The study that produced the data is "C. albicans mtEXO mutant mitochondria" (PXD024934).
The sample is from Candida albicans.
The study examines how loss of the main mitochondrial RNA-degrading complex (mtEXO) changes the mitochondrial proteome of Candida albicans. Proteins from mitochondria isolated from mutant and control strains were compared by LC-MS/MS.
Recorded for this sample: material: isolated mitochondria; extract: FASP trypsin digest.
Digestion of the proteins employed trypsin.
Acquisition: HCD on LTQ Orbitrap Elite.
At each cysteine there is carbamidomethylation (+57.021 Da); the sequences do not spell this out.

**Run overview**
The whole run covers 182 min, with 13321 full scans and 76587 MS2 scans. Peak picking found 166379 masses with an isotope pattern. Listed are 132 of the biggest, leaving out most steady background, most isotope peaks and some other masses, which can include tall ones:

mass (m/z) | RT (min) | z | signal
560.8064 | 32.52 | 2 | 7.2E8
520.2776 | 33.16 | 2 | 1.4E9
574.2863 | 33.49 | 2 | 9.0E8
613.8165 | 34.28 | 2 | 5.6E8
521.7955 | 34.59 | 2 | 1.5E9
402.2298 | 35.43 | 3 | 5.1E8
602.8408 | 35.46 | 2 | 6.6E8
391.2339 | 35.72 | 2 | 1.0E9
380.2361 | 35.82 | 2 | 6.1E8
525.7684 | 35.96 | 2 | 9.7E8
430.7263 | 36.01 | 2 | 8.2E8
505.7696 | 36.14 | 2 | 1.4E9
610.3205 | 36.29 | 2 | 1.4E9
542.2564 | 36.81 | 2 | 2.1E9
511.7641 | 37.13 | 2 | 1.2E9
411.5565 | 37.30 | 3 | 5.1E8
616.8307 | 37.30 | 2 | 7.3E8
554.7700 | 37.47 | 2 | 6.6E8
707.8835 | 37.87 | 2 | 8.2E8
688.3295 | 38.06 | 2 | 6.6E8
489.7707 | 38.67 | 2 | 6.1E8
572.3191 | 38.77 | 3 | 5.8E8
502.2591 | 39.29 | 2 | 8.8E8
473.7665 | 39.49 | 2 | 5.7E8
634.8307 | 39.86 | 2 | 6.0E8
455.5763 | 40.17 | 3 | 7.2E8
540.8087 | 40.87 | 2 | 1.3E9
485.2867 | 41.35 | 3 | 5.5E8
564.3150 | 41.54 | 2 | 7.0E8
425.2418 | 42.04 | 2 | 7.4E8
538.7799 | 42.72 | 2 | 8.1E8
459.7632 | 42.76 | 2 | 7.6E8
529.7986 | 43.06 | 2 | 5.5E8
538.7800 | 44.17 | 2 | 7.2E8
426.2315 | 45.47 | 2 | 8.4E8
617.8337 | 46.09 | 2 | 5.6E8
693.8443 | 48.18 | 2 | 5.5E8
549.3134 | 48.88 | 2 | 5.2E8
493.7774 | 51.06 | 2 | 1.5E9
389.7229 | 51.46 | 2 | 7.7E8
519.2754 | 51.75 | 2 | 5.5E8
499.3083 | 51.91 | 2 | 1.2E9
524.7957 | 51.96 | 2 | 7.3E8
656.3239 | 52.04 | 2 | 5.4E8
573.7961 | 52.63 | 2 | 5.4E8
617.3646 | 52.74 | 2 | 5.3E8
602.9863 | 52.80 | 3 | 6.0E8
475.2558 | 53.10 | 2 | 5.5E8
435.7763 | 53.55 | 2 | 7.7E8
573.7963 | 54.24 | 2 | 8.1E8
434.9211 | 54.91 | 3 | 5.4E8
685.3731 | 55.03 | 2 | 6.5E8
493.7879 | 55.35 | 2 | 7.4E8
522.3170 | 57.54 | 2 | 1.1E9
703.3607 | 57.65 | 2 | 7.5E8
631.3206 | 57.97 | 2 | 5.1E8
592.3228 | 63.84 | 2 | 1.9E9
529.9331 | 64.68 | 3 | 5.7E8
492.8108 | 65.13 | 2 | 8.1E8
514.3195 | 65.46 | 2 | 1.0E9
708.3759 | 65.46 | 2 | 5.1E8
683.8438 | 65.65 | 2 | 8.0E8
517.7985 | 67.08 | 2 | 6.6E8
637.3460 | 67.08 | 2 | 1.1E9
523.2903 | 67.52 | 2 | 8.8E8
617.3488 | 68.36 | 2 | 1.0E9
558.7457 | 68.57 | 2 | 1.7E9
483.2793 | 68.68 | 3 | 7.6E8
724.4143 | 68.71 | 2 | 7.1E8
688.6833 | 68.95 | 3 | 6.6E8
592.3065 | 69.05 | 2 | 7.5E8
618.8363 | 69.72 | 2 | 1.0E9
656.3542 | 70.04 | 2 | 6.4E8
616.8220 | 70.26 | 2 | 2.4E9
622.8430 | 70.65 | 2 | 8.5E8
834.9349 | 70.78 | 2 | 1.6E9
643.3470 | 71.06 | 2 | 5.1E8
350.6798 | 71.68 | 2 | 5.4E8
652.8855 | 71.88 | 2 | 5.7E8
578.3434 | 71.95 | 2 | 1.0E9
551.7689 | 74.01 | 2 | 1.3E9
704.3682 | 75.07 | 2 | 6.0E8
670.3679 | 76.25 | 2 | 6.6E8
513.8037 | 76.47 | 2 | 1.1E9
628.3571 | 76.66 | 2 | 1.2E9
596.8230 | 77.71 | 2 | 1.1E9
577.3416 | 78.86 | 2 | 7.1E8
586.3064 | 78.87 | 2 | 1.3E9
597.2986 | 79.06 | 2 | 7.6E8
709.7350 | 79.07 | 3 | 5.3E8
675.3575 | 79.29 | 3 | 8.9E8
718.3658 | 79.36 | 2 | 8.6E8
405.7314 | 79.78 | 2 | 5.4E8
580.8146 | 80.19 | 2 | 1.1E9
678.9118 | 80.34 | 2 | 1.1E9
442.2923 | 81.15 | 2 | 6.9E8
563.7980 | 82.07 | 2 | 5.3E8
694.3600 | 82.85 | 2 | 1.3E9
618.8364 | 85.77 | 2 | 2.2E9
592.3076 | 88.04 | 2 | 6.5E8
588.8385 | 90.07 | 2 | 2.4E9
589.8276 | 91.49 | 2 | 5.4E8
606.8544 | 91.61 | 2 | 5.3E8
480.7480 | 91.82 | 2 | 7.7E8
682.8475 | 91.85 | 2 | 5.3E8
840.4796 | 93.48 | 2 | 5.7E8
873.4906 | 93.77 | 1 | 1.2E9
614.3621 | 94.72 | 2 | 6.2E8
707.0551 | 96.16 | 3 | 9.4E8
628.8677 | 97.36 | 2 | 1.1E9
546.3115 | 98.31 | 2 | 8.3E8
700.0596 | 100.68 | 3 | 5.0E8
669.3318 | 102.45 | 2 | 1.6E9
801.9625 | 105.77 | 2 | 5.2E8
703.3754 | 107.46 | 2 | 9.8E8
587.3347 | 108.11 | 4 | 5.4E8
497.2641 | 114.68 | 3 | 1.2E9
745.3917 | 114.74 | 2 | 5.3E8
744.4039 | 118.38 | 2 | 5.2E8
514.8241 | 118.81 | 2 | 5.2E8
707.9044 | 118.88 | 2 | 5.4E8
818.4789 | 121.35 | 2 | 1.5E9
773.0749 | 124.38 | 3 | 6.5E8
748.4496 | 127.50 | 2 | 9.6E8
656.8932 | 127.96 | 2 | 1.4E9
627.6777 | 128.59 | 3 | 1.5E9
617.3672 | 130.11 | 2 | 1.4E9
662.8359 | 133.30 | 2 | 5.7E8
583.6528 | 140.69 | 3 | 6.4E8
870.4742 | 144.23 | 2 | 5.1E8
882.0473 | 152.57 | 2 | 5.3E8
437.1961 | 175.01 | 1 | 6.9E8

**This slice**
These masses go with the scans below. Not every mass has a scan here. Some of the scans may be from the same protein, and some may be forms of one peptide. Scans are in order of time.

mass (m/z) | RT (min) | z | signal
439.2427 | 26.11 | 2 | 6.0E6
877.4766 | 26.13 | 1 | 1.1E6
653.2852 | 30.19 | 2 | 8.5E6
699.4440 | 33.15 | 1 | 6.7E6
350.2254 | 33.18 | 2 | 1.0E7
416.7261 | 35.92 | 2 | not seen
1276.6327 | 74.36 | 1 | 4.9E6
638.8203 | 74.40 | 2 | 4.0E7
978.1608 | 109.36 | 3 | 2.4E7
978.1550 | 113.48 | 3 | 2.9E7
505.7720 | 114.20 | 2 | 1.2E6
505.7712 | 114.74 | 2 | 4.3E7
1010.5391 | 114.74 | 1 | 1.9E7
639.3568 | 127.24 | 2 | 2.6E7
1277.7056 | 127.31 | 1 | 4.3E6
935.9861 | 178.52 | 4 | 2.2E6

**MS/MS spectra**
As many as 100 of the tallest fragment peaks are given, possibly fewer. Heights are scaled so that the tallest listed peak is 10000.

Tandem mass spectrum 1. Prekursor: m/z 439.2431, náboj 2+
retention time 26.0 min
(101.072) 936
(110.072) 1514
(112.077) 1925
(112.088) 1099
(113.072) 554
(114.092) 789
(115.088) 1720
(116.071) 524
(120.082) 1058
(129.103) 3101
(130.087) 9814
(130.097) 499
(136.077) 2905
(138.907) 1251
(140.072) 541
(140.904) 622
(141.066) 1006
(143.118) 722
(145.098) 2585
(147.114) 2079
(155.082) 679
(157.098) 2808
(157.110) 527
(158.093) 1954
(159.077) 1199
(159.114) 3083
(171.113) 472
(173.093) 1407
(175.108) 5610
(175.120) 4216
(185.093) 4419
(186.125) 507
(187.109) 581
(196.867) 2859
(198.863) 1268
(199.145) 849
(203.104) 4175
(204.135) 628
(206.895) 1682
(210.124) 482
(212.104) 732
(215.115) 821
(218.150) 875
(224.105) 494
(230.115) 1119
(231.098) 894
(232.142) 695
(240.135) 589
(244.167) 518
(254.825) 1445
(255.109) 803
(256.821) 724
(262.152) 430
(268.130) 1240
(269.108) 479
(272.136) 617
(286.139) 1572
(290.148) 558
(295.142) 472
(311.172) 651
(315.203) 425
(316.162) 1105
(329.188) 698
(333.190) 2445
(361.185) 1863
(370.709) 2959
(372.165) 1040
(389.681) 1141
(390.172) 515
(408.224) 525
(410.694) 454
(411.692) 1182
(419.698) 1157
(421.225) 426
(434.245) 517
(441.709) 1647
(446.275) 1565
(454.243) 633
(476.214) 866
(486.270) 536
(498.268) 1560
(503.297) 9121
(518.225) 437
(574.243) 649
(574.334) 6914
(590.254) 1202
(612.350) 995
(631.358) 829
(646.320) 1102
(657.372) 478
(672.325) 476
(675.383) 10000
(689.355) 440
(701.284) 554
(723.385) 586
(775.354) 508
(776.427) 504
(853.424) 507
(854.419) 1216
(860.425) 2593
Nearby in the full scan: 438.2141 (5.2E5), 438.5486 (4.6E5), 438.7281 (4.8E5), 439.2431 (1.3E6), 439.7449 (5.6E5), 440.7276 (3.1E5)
Matched peaks: 175.12 y1 +R; 232.14 y2 +G; 333.19 y3 +T; 446.28 y4 +L; 503.30 y5 +G; 574.33 y6 +A; 675.38 y7 +T; 776.43 y8 +T; 203.10 b2 +TT; 157.11 y1-H2O; 158.09 y1-NH3; 215.12 y2-NH3; 316.16 y3-NH3; 486.27 y5-NH3; 657.37 y7-H2O; 329.19 y7-H2O++; 185.09 b2-H2O; 286.14 b3-H2O; 175.11 a2; 212.10 int TAG-H2O; 230.12 int TAG; 112.09 imm. R-NH3
Candidate: TTTAGLTGR (prob. 99%)

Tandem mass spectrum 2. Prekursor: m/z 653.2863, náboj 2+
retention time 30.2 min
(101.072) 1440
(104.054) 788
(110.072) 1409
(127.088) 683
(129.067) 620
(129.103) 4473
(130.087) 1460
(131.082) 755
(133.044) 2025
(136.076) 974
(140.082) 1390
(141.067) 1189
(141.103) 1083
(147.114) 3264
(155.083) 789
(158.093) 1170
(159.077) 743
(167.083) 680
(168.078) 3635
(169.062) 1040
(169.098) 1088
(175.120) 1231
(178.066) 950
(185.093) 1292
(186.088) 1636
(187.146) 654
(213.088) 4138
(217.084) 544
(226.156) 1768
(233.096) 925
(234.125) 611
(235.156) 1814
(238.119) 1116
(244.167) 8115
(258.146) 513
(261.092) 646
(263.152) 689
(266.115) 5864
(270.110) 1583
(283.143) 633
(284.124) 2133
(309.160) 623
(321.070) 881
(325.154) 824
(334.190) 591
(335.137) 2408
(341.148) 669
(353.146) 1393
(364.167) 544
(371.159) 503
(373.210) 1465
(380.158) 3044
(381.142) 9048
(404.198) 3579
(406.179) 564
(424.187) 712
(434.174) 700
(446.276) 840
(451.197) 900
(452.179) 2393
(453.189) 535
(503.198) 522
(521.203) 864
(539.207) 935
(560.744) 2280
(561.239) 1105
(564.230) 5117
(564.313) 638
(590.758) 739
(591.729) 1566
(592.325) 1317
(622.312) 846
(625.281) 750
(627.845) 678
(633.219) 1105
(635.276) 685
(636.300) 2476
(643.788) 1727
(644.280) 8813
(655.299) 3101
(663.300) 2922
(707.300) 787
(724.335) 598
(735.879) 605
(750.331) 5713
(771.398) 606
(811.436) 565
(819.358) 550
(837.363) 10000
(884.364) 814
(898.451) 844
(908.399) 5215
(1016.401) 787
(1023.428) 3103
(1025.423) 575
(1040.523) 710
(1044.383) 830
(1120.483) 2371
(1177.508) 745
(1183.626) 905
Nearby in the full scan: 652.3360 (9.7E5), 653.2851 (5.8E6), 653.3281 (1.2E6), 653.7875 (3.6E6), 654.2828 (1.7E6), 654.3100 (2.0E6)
Matched peaks: 147.11 y1 +K; 244.17 y2 +P; 404.20 y3 +C; 564.23 y4 +C; 663.30 y5 +V; 750.33 y6 +S; 837.36 y7 +S; 908.40 y8 +A; 1023.43 y9 +D; 1120.48 y10 +P; 560.74 y10++; 1177.51 y11 +G; 186.09 b2 +QG; 283.14 b3 +P; 129.10 y1-H2O; 130.09 y1-NH3; 226.16 y2-H2O; 819.36 y7-H2O; 168.08 b2-H2O; 169.06 b2-NH3; 266.12 b3-NH3; 380.16 b4-H2O; 381.14 b4-NH3; 451.20 b5-H2O; 452.18 b5-NH3; 539.21 b6-NH3; 724.34 b8-H2O; 884.36 b9-H2O; 1044.38 b10-H2O; 101.07 a1; 158.09 a2; 644.28 precursor-H2O++; 127.09 int GP-CO; 131.08 int AS-CO; 141.07 int AS-H2O; 155.08 int GP; 159.08 int AS; 185.09 int PD-CO; 213.09 int PD; 270.11 int GPD; 284.12 int PDA; 321.07 int CC; 341.15 int GPDA; 371.16 int PDAS; 434.17 int SSVC; 133.04 imm. C(cam)
Candidate: QGPDASSVCCPK (prob. 99%)

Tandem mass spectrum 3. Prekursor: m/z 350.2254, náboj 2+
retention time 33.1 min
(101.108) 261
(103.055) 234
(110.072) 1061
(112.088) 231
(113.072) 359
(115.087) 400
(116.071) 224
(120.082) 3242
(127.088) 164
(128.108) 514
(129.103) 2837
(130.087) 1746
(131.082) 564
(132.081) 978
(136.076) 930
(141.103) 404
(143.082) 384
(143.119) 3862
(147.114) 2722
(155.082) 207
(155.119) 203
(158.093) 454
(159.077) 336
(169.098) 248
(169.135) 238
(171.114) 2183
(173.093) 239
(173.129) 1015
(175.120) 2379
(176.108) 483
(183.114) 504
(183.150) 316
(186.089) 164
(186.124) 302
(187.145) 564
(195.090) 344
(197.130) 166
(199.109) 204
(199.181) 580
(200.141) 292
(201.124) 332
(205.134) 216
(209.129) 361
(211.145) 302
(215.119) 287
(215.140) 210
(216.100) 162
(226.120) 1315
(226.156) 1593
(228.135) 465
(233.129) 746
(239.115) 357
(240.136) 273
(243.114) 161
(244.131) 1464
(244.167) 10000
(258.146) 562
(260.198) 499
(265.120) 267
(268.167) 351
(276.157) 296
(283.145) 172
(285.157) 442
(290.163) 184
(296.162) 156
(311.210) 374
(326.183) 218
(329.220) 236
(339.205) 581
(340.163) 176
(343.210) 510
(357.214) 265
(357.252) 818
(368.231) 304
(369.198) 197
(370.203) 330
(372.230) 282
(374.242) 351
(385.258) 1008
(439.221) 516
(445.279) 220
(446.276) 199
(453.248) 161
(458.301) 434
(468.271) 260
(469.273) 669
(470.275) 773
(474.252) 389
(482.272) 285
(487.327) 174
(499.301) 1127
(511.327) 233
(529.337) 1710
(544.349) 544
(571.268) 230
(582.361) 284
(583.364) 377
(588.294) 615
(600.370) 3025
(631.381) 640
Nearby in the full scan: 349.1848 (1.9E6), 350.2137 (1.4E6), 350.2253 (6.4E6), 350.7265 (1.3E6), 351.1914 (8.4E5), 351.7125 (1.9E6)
Matched peaks: 147.11 y1 +K; 244.17 y2 +P; 357.25 y3 +L; 458.30 y4 +T; 529.34 y5 +A; 600.37 y6 +A; 171.11 b2 +VA; 129.10 y1-H2O; 130.09 y1-NH3; 226.16 y2-H2O; 511.33 y5-H2O; 582.36 y6-H2O; 143.12 a2; 226.12 int AAT-H2O; 244.13 int AAT; 357.21 int AATL; 101.11 imm. K
Candidate: VAATLPK (prob. 99%)

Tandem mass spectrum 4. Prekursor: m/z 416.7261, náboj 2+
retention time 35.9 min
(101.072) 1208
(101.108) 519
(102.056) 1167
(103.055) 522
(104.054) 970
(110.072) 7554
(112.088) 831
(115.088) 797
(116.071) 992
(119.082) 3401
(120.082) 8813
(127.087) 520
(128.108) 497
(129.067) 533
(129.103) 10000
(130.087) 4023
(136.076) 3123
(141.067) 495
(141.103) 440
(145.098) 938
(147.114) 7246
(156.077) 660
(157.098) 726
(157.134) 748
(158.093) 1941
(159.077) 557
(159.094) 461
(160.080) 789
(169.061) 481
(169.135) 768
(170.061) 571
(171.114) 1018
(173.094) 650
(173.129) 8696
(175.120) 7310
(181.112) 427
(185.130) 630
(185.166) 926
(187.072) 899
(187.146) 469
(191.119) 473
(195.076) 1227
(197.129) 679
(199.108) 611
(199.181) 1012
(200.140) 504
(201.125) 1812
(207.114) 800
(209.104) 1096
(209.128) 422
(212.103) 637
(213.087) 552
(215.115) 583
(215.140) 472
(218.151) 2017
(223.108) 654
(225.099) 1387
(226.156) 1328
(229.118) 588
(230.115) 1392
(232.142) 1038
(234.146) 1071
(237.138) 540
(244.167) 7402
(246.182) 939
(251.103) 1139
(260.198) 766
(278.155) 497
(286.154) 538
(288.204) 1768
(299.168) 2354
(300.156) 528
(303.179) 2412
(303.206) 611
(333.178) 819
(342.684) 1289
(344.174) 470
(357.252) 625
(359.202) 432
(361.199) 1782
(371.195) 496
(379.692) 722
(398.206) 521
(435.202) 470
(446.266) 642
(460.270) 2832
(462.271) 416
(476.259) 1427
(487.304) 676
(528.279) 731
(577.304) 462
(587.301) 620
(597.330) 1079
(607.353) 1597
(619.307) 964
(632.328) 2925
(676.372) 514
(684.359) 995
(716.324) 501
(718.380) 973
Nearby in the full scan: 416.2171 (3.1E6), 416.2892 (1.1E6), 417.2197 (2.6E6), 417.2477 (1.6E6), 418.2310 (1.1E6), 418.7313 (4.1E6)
Matched peaks: 147.11 y1 +K; 218.15 y2 +A; 333.18 y3 +D; 446.27 y4 +I; 632.33 y6 +GE; 201.13 b2 +SL; 129.10 y1-H2O; 130.09 y1-NH3; 200.14 y2-H2O; 173.13 a2; 101.11 imm. K; 102.06 imm. E
Candidate: SLGEIDAK (prob. 95%)

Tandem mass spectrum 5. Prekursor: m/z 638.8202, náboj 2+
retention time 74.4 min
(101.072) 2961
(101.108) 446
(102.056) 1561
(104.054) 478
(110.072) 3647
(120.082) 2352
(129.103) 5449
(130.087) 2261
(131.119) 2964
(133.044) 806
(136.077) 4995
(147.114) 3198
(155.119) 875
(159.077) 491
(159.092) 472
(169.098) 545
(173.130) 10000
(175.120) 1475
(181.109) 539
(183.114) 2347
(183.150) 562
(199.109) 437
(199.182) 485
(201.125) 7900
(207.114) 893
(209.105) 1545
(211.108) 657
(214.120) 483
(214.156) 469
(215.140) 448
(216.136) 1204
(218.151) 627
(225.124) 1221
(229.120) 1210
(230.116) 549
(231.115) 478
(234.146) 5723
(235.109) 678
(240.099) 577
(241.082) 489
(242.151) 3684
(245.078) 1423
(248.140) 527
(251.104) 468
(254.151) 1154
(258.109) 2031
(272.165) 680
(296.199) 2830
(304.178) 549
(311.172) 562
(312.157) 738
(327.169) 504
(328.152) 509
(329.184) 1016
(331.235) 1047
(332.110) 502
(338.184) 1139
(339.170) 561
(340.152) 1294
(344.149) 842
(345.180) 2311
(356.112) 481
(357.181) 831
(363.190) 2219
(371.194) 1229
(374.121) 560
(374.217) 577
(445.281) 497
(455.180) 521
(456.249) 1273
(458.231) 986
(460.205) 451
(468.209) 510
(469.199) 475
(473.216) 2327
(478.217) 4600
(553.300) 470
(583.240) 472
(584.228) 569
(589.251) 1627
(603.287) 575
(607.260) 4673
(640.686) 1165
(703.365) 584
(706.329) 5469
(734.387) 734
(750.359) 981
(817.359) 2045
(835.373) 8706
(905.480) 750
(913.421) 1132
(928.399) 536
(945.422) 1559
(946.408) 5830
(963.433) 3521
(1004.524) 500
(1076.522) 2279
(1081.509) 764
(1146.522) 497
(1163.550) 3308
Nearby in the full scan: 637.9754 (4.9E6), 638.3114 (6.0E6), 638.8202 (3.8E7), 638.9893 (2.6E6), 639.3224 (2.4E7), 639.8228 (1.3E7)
Matched peaks: 147.11 y1 +K; 234.15 y2 +S; 363.19 y3 +E; 478.22 y4 +D; 607.26 y5 +E; 706.33 y6 +V; 835.37 y7 +E; 963.43 y8 +Q; 1076.52 y9 +L; 1163.55 y10 +S; 201.13 b2 +LS; 129.10 y1-H2O; 130.09 y1-NH3; 216.14 y2-H2O; 345.18 y3-H2O; 460.21 y4-H2O; 589.25 y5-H2O; 817.36 y7-H2O; 945.42 y8-H2O; 946.41 y8-NH3; 473.22 y8-H2O++; 1146.52 y10-NH3; 183.11 b2-H2O; 296.20 b3-H2O; 553.30 b5-H2O; 173.13 a2; 211.11 int EV-H2O; 214.16 int LQ-CO; 229.12 int EV; 230.12 int QE-CO; 240.10 int QE-H2O; 242.15 int LQ; 245.08 int ED; 258.11 int QE; 311.17 int SLQ-H2O; 329.18 int SLQ; 332.11 int DES; 339.17 int QEV-H2O; 344.15 int VED; 356.11 int EDE-H2O; 357.18 int QEV; 371.19 int LQE; 374.12 int EDE; 458.23 int SLQE; 101.07 imm. Q; 101.11 imm. K; 102.06 imm. E
Candidate: LSLQEVEDESK (prob. 99%)
Likely also present: VNSAVVTCPAYFNDAQR, charge 3, m/z 637.98; its peaks: 175.12 y1; 214.12 b2; 374.22 y3; 603.29 y5; 750.36 y6; 913.42 y7; 1081.51 y9

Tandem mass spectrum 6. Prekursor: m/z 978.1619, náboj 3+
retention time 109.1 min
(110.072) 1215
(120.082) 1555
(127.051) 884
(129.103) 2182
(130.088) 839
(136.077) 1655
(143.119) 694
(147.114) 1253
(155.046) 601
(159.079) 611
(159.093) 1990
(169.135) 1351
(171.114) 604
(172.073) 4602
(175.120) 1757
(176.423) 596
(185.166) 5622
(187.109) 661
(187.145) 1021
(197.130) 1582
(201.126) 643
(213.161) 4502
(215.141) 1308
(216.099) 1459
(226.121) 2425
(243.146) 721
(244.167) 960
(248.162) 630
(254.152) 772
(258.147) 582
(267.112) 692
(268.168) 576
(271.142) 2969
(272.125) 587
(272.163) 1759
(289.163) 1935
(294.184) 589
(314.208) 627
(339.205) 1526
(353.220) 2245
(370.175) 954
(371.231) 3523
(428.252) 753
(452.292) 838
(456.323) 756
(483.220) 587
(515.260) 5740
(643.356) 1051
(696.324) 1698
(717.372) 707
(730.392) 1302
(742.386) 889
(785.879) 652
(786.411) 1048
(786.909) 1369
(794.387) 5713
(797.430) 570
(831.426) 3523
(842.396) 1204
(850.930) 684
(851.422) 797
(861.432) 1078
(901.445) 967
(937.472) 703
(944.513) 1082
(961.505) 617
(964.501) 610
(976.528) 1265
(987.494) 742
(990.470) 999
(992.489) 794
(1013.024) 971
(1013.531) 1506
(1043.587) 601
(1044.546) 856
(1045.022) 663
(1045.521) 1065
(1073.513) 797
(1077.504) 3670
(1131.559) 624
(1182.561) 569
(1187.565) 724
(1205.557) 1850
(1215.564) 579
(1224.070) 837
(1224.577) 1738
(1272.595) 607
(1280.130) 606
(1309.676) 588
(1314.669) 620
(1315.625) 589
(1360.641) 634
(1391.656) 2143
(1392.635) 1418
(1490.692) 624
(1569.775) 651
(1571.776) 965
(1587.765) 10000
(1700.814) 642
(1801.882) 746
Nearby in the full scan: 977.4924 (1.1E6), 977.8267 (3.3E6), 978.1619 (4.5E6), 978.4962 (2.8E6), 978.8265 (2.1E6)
Matched peaks: 175.12 y1 +R; 289.16 y2 +N; 515.26 y4 +PE; 643.36 y5 +K; 730.39 y6 +S; 861.43 y7 +M; 990.47 y8 +E; 1077.50 y9 +S; 1205.56 y10 +Q; 1391.66 y11 +W; 696.32 y11++; 1490.69 y12 +V; 1587.77 y13 +P; 794.39 y13++; 850.93 y14++ +I; 1801.88 y15 +T; 901.45 y15++; 987.49 y17++ +TA; 1224.07 y22++; 213.16 b2 +VI; 314.21 b3 +T; 371.23 b4 +G; 1187.57 y10-H2O; 1569.78 y13-H2O; 785.88 y13-NH3++; 1215.56 y22-NH3++; 353.22 b4-H2O; 185.17 a2; 143.12 int GI-CO; 159.08 int TG; 169.14 int PV-CO; 171.11 int GI; 172.07 int GN; 187.15 int IT-CO; 197.13 int PV; 215.14 int IT; 216.10 int NT; 254.15 int ITG-H2O; 272.16 int ITG; 159.09 imm. W; 1224.58 y22++ isotope
Candidate: VITGIGNGMNTATIPVWQSEMSKPENR selected as M+2 (prob. 50%); alternatively VITGIGN(deam)GMNTATIPVWQSEMSKPENR selected as M+1 (prob. 30%); alternatively VITGIGNGMN(deam)TATIPVWQSEMSKPENR selected as M+1 (prob. 15%)
Either deamidation, or the instrument picked a heavier isotope.

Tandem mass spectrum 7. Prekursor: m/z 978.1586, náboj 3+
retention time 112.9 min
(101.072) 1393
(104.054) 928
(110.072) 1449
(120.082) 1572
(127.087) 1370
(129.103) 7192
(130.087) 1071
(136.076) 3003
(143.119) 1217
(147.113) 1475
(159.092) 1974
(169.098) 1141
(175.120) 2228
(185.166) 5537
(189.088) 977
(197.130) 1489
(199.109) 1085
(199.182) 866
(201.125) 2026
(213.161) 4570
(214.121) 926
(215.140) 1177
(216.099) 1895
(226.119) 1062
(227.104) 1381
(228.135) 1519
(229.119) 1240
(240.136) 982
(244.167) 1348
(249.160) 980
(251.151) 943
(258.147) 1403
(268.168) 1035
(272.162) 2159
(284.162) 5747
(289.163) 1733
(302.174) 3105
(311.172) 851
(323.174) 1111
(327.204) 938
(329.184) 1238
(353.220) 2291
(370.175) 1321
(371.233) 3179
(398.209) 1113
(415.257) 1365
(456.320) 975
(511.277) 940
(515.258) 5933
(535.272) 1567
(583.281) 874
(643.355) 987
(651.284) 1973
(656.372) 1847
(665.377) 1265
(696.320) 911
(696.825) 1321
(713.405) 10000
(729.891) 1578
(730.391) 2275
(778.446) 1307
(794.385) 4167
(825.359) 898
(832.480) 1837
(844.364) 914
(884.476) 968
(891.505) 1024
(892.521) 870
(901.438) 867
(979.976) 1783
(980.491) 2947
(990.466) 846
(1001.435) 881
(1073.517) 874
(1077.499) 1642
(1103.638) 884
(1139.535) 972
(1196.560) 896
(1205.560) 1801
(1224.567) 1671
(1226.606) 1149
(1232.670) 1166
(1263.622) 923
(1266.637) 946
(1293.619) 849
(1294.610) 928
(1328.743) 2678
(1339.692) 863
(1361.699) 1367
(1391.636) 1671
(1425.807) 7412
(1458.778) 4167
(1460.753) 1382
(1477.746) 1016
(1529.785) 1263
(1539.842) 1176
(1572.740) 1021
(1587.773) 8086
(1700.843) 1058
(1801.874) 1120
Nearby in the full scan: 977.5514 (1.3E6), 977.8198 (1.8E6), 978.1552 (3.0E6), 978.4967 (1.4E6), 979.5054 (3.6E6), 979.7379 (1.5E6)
Matched peaks: 175.12 y1 +R; 289.16 y2 +N; 515.26 y4 +PE; 643.36 y5 +K; 730.39 y6 +S; 990.47 y8 +EM; 1077.50 y9 +S; 1205.56 y10 +Q; 1391.64 y11 +W; 696.32 y11++; 1587.77 y13 +PV; 794.39 y13++; 1700.84 y14 +I; 1801.87 y15 +T; 901.44 y15++; 1224.57 y22++; 213.16 b2 +VI; 371.23 b4 +TG; 656.37 b7 +IGN(deam); 353.22 b4-H2O; 185.17 a2; 228.14 int GIG; 272.16 int ITG; 329.18 int TGIG; 101.07 imm. Q; 104.05 imm. M; 159.09 imm. W; 696.83 y11++ isotope
Candidate: VITGIGN(deam)GMNTATIPVWQSEMSKPENR selected as M+1 (prob. 85%); alternatively VITGIGNGMN(deam)TATIPVWQSEMSKPENR selected as M+1 (prob. 5%)

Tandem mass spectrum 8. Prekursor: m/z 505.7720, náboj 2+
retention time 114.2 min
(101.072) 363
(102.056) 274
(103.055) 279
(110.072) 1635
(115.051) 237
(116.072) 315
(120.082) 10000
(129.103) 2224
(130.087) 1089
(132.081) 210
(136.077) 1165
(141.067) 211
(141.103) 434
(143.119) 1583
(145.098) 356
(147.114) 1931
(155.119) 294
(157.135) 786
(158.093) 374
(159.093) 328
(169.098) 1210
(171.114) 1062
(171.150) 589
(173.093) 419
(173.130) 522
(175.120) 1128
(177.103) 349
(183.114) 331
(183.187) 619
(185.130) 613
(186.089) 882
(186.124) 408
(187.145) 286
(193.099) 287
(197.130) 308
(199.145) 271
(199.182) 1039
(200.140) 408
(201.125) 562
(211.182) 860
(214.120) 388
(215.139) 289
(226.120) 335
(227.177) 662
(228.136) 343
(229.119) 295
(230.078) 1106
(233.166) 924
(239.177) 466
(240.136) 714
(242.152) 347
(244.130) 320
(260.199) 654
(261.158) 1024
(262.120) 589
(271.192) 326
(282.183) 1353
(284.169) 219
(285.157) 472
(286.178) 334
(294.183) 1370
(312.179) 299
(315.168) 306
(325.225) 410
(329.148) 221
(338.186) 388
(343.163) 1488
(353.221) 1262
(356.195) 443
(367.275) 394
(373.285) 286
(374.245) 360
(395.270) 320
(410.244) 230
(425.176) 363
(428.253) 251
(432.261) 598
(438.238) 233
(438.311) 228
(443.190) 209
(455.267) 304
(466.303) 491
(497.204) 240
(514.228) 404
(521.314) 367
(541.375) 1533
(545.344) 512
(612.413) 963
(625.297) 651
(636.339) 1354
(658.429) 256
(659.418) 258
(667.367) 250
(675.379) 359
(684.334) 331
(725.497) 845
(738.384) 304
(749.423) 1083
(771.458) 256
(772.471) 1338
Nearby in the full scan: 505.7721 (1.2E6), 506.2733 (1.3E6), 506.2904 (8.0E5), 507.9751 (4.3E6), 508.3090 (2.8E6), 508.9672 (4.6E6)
Matched peaks: 147.11 y1 +K; 294.18 y2 +F; 521.31 y4 +NI; 261.16 y4++; 636.34 y5 +D; 749.42 y6 +I; 115.05 b2 +GG; 262.12 b3 +F; 129.10 y1-H2O; 130.09 y1-NH3; 343.16 int IDN; 120.08 imm. F
Candidate: GGFIDNIFK (prob. 99%)

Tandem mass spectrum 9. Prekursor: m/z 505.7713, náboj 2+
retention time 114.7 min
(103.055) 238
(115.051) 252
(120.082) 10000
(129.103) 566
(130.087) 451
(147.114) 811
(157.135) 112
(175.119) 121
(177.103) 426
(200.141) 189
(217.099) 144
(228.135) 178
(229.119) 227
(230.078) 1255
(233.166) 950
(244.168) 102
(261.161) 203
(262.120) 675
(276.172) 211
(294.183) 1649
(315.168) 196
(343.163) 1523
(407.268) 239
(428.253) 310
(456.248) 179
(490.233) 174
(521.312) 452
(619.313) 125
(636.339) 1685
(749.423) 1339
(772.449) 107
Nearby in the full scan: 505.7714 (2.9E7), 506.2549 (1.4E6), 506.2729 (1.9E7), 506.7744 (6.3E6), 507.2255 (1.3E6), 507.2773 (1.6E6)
Same precursor as scan 8. The peaks in common include that scan's b2, b3, y1, y2, y4, y4++, y5 and y6.
Matched peaks: 147.11 y1 +K; 294.18 y2 +F; 407.27 y3 +I; 521.31 y4 +N; 261.16 y4++; 636.34 y5 +D; 749.42 y6 +I; 115.05 b2 +GG; 262.12 b3 +F; 490.23 b5 +ID; 129.10 y1-H2O; 130.09 y1-NH3; 276.17 y2-H2O; 619.31 y5-NH3; 200.14 int NI-CO; 228.14 int NI; 229.12 int ID; 230.08 int DN; 343.16 int IDN; 456.25 int IDNI; 120.08 imm. F
Candidate: GGFIDNIFK (prob. 99%)

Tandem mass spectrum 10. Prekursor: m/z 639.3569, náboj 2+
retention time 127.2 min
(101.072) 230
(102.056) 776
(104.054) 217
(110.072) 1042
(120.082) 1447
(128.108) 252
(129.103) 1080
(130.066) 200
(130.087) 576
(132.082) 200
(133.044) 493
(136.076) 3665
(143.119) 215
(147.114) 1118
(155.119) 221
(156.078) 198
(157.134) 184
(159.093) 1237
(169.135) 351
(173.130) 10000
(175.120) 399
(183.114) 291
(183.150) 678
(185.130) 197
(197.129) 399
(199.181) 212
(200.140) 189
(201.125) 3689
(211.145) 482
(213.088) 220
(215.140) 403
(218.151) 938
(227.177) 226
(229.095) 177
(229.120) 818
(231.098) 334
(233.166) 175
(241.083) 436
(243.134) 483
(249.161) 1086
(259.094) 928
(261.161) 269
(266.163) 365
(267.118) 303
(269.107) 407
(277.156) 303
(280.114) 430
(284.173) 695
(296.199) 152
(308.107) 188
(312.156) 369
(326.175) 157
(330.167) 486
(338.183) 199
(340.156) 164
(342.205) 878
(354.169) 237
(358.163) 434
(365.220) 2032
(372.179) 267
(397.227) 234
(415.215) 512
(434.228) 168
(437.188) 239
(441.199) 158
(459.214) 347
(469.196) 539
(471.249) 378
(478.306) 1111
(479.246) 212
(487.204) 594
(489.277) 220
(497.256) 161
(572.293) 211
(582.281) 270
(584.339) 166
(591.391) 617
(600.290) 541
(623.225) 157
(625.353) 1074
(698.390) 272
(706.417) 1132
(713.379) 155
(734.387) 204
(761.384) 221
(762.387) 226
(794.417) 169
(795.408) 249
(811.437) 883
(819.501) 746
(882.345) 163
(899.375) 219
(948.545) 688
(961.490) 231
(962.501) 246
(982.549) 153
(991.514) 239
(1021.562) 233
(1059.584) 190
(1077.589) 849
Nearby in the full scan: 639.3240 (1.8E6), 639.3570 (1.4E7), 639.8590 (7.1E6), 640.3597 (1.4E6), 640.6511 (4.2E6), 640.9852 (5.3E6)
Matched peaks: 147.11 y1 +K; 218.15 y2 +A; 365.22 y3 +F; 478.31 y4 +I; 591.39 y5 +I; 296.20 y5++; 706.42 y6 +D; 819.50 y7 +I; 948.55 y8 +E; 1077.59 y9 +E; 201.13 b2 +SL; 330.17 b3 +E; 459.21 b4 +E; 572.29 b5 +I; 129.10 y1-H2O; 130.09 y1-NH3; 200.14 y2-H2O; 1059.58 y9-H2O; 183.11 b2-H2O; 312.16 b3-H2O; 441.20 b4-H2O; 173.13 a2; 199.18 int II-CO; 215.14 int LE-CO; 227.18 int II; 229.12 int ID; 231.10 int EE-CO; 233.17 int IF-CO; 241.08 int EE-H2O; 243.13 int LE; 259.09 int EE; 261.16 int IF; 342.21 int IDI; 354.17 int LEE-H2O; 358.16 int EID; 372.18 int LEE; 471.25 int EIDI; 487.20 int EEID; 489.28 int DIIF; 102.06 imm. E; 120.08 imm. F
Candidate: SLEEIDIIFAK (prob. 99%)

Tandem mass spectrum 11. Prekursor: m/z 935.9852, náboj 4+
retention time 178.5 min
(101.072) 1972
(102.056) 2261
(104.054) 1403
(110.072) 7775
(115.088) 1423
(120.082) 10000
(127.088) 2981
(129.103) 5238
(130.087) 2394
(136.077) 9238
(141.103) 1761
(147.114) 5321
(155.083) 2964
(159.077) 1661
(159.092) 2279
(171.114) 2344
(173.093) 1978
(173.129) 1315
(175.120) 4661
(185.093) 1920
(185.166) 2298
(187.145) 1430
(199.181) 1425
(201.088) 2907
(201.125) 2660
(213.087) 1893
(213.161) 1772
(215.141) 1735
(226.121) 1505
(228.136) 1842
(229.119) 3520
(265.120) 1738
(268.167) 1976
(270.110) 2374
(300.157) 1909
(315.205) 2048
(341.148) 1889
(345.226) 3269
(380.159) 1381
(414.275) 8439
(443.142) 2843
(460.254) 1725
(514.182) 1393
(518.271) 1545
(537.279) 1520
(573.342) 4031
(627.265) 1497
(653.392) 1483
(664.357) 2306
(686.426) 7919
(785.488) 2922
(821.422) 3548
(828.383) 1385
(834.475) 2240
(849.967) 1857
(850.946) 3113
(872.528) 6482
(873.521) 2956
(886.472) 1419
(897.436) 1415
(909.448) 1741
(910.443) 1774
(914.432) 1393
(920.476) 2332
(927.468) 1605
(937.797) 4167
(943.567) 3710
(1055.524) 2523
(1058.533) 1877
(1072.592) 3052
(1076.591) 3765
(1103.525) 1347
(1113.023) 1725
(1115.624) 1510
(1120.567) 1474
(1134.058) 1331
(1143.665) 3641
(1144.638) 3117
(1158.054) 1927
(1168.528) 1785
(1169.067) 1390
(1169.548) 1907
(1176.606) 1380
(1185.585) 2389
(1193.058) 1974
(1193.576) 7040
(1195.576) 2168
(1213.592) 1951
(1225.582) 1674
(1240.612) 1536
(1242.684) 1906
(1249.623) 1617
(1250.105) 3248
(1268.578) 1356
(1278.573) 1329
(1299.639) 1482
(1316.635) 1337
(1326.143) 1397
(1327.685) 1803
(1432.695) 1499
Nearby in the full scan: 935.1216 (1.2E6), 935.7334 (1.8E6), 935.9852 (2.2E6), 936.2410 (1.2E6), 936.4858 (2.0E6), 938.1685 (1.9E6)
Matched peaks: 175.12 y1 +R; 345.23 y3 +AV; 460.25 y4 +D; 573.34 y5 +I; 686.43 y6 +I; 785.49 y7 +V; 872.53 y8 +S; 943.57 y9 +A; 1072.59 y10 +E; 1143.67 y11 +A; 1242.68 y12 +V; 886.47 y17++; 1327.69 b12; 664.36 b12++; 1158.05 b21++; 1193.58 b22++ +A; 1250.11 b23++ +I; 1299.64 b24++ +V; 1055.52 b9-NH3; 1326.14 b25-H2O++; 300.16 int ALN(deam); 443.14 int PDDD; 514.18 int PDDDA; 627.27 int PDDDAI; 102.06 imm. E; 120.08 imm. F
Candidate: DRKPEAFEVLAALN(deam)DTTPDDDAIVAEASVIIDAVR (prob. 70%); alternatively DRKPEAFEVLAALNDTTPDDDAIVAEASVIIDAVR selected as M+1 (prob. 5%)
Either deamidation, or the instrument picked a heavier isotope.

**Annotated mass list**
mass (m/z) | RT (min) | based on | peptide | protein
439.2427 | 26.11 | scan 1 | TTTAGLTGR | HGT10
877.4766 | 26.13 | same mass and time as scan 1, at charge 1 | TTTAGLTGR | HGT10
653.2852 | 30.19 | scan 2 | QGPDASSVCCPK | Cx9C motif-containing protein 4, mitochondrial (A0A1D8PHE3)
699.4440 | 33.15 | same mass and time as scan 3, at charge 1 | VAATLPK | HGT10
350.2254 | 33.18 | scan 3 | VAATLPK | HGT10
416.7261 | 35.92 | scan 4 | SLGEIDAK | Cx9C motif-containing protein 4, mitochondrial (A0A1D8PHE3)
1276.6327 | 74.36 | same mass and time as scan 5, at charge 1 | LSLQEVEDESK | HGT10
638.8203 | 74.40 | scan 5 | LSLQEVEDESK | HGT10
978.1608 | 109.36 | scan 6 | VITGIGNGMNTATIPVWQSEMSKPENR selected as M+2 (uncertain) | HGT10
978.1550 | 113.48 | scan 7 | VITGIGN(deam)GMNTATIPVWQSEMSKPENR selected as M+1 | HGT10
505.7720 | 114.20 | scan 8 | GGFIDNIFK | HGT10
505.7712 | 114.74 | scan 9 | GGFIDNIFK | HGT10
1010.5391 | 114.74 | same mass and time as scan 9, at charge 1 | GGFIDNIFK | HGT10
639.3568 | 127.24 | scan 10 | SLEEIDIIFAK | HGT10
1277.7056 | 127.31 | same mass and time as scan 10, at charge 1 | SLEEIDIIFAK | HGT10
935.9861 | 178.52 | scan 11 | DRKPEAFEVLAALN(deam)DTTPDDDAIVAEASVIIDAVR (uncertain) | HGT10, if the peptide is right

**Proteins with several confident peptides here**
- Scans 1, 3, 5, 6, 7, 8, 9 and 10: 6 peptides of Glucose-inactivated glycerol proton symporter (HGT10, Q5A8J5). These scans cover residues 2-10, 12-20, 130-156, 470-480 and 491-508 of its 546 residues. Scan 11 may belong here too.
- Scans 2 and 4: 2 peptides of Cx9C motif-containing protein 4, mitochondrial (CAALFM_C205480CA, A0A1D8PHE3). These scans cover residues 47-58 and 70-77 of its 84 residues.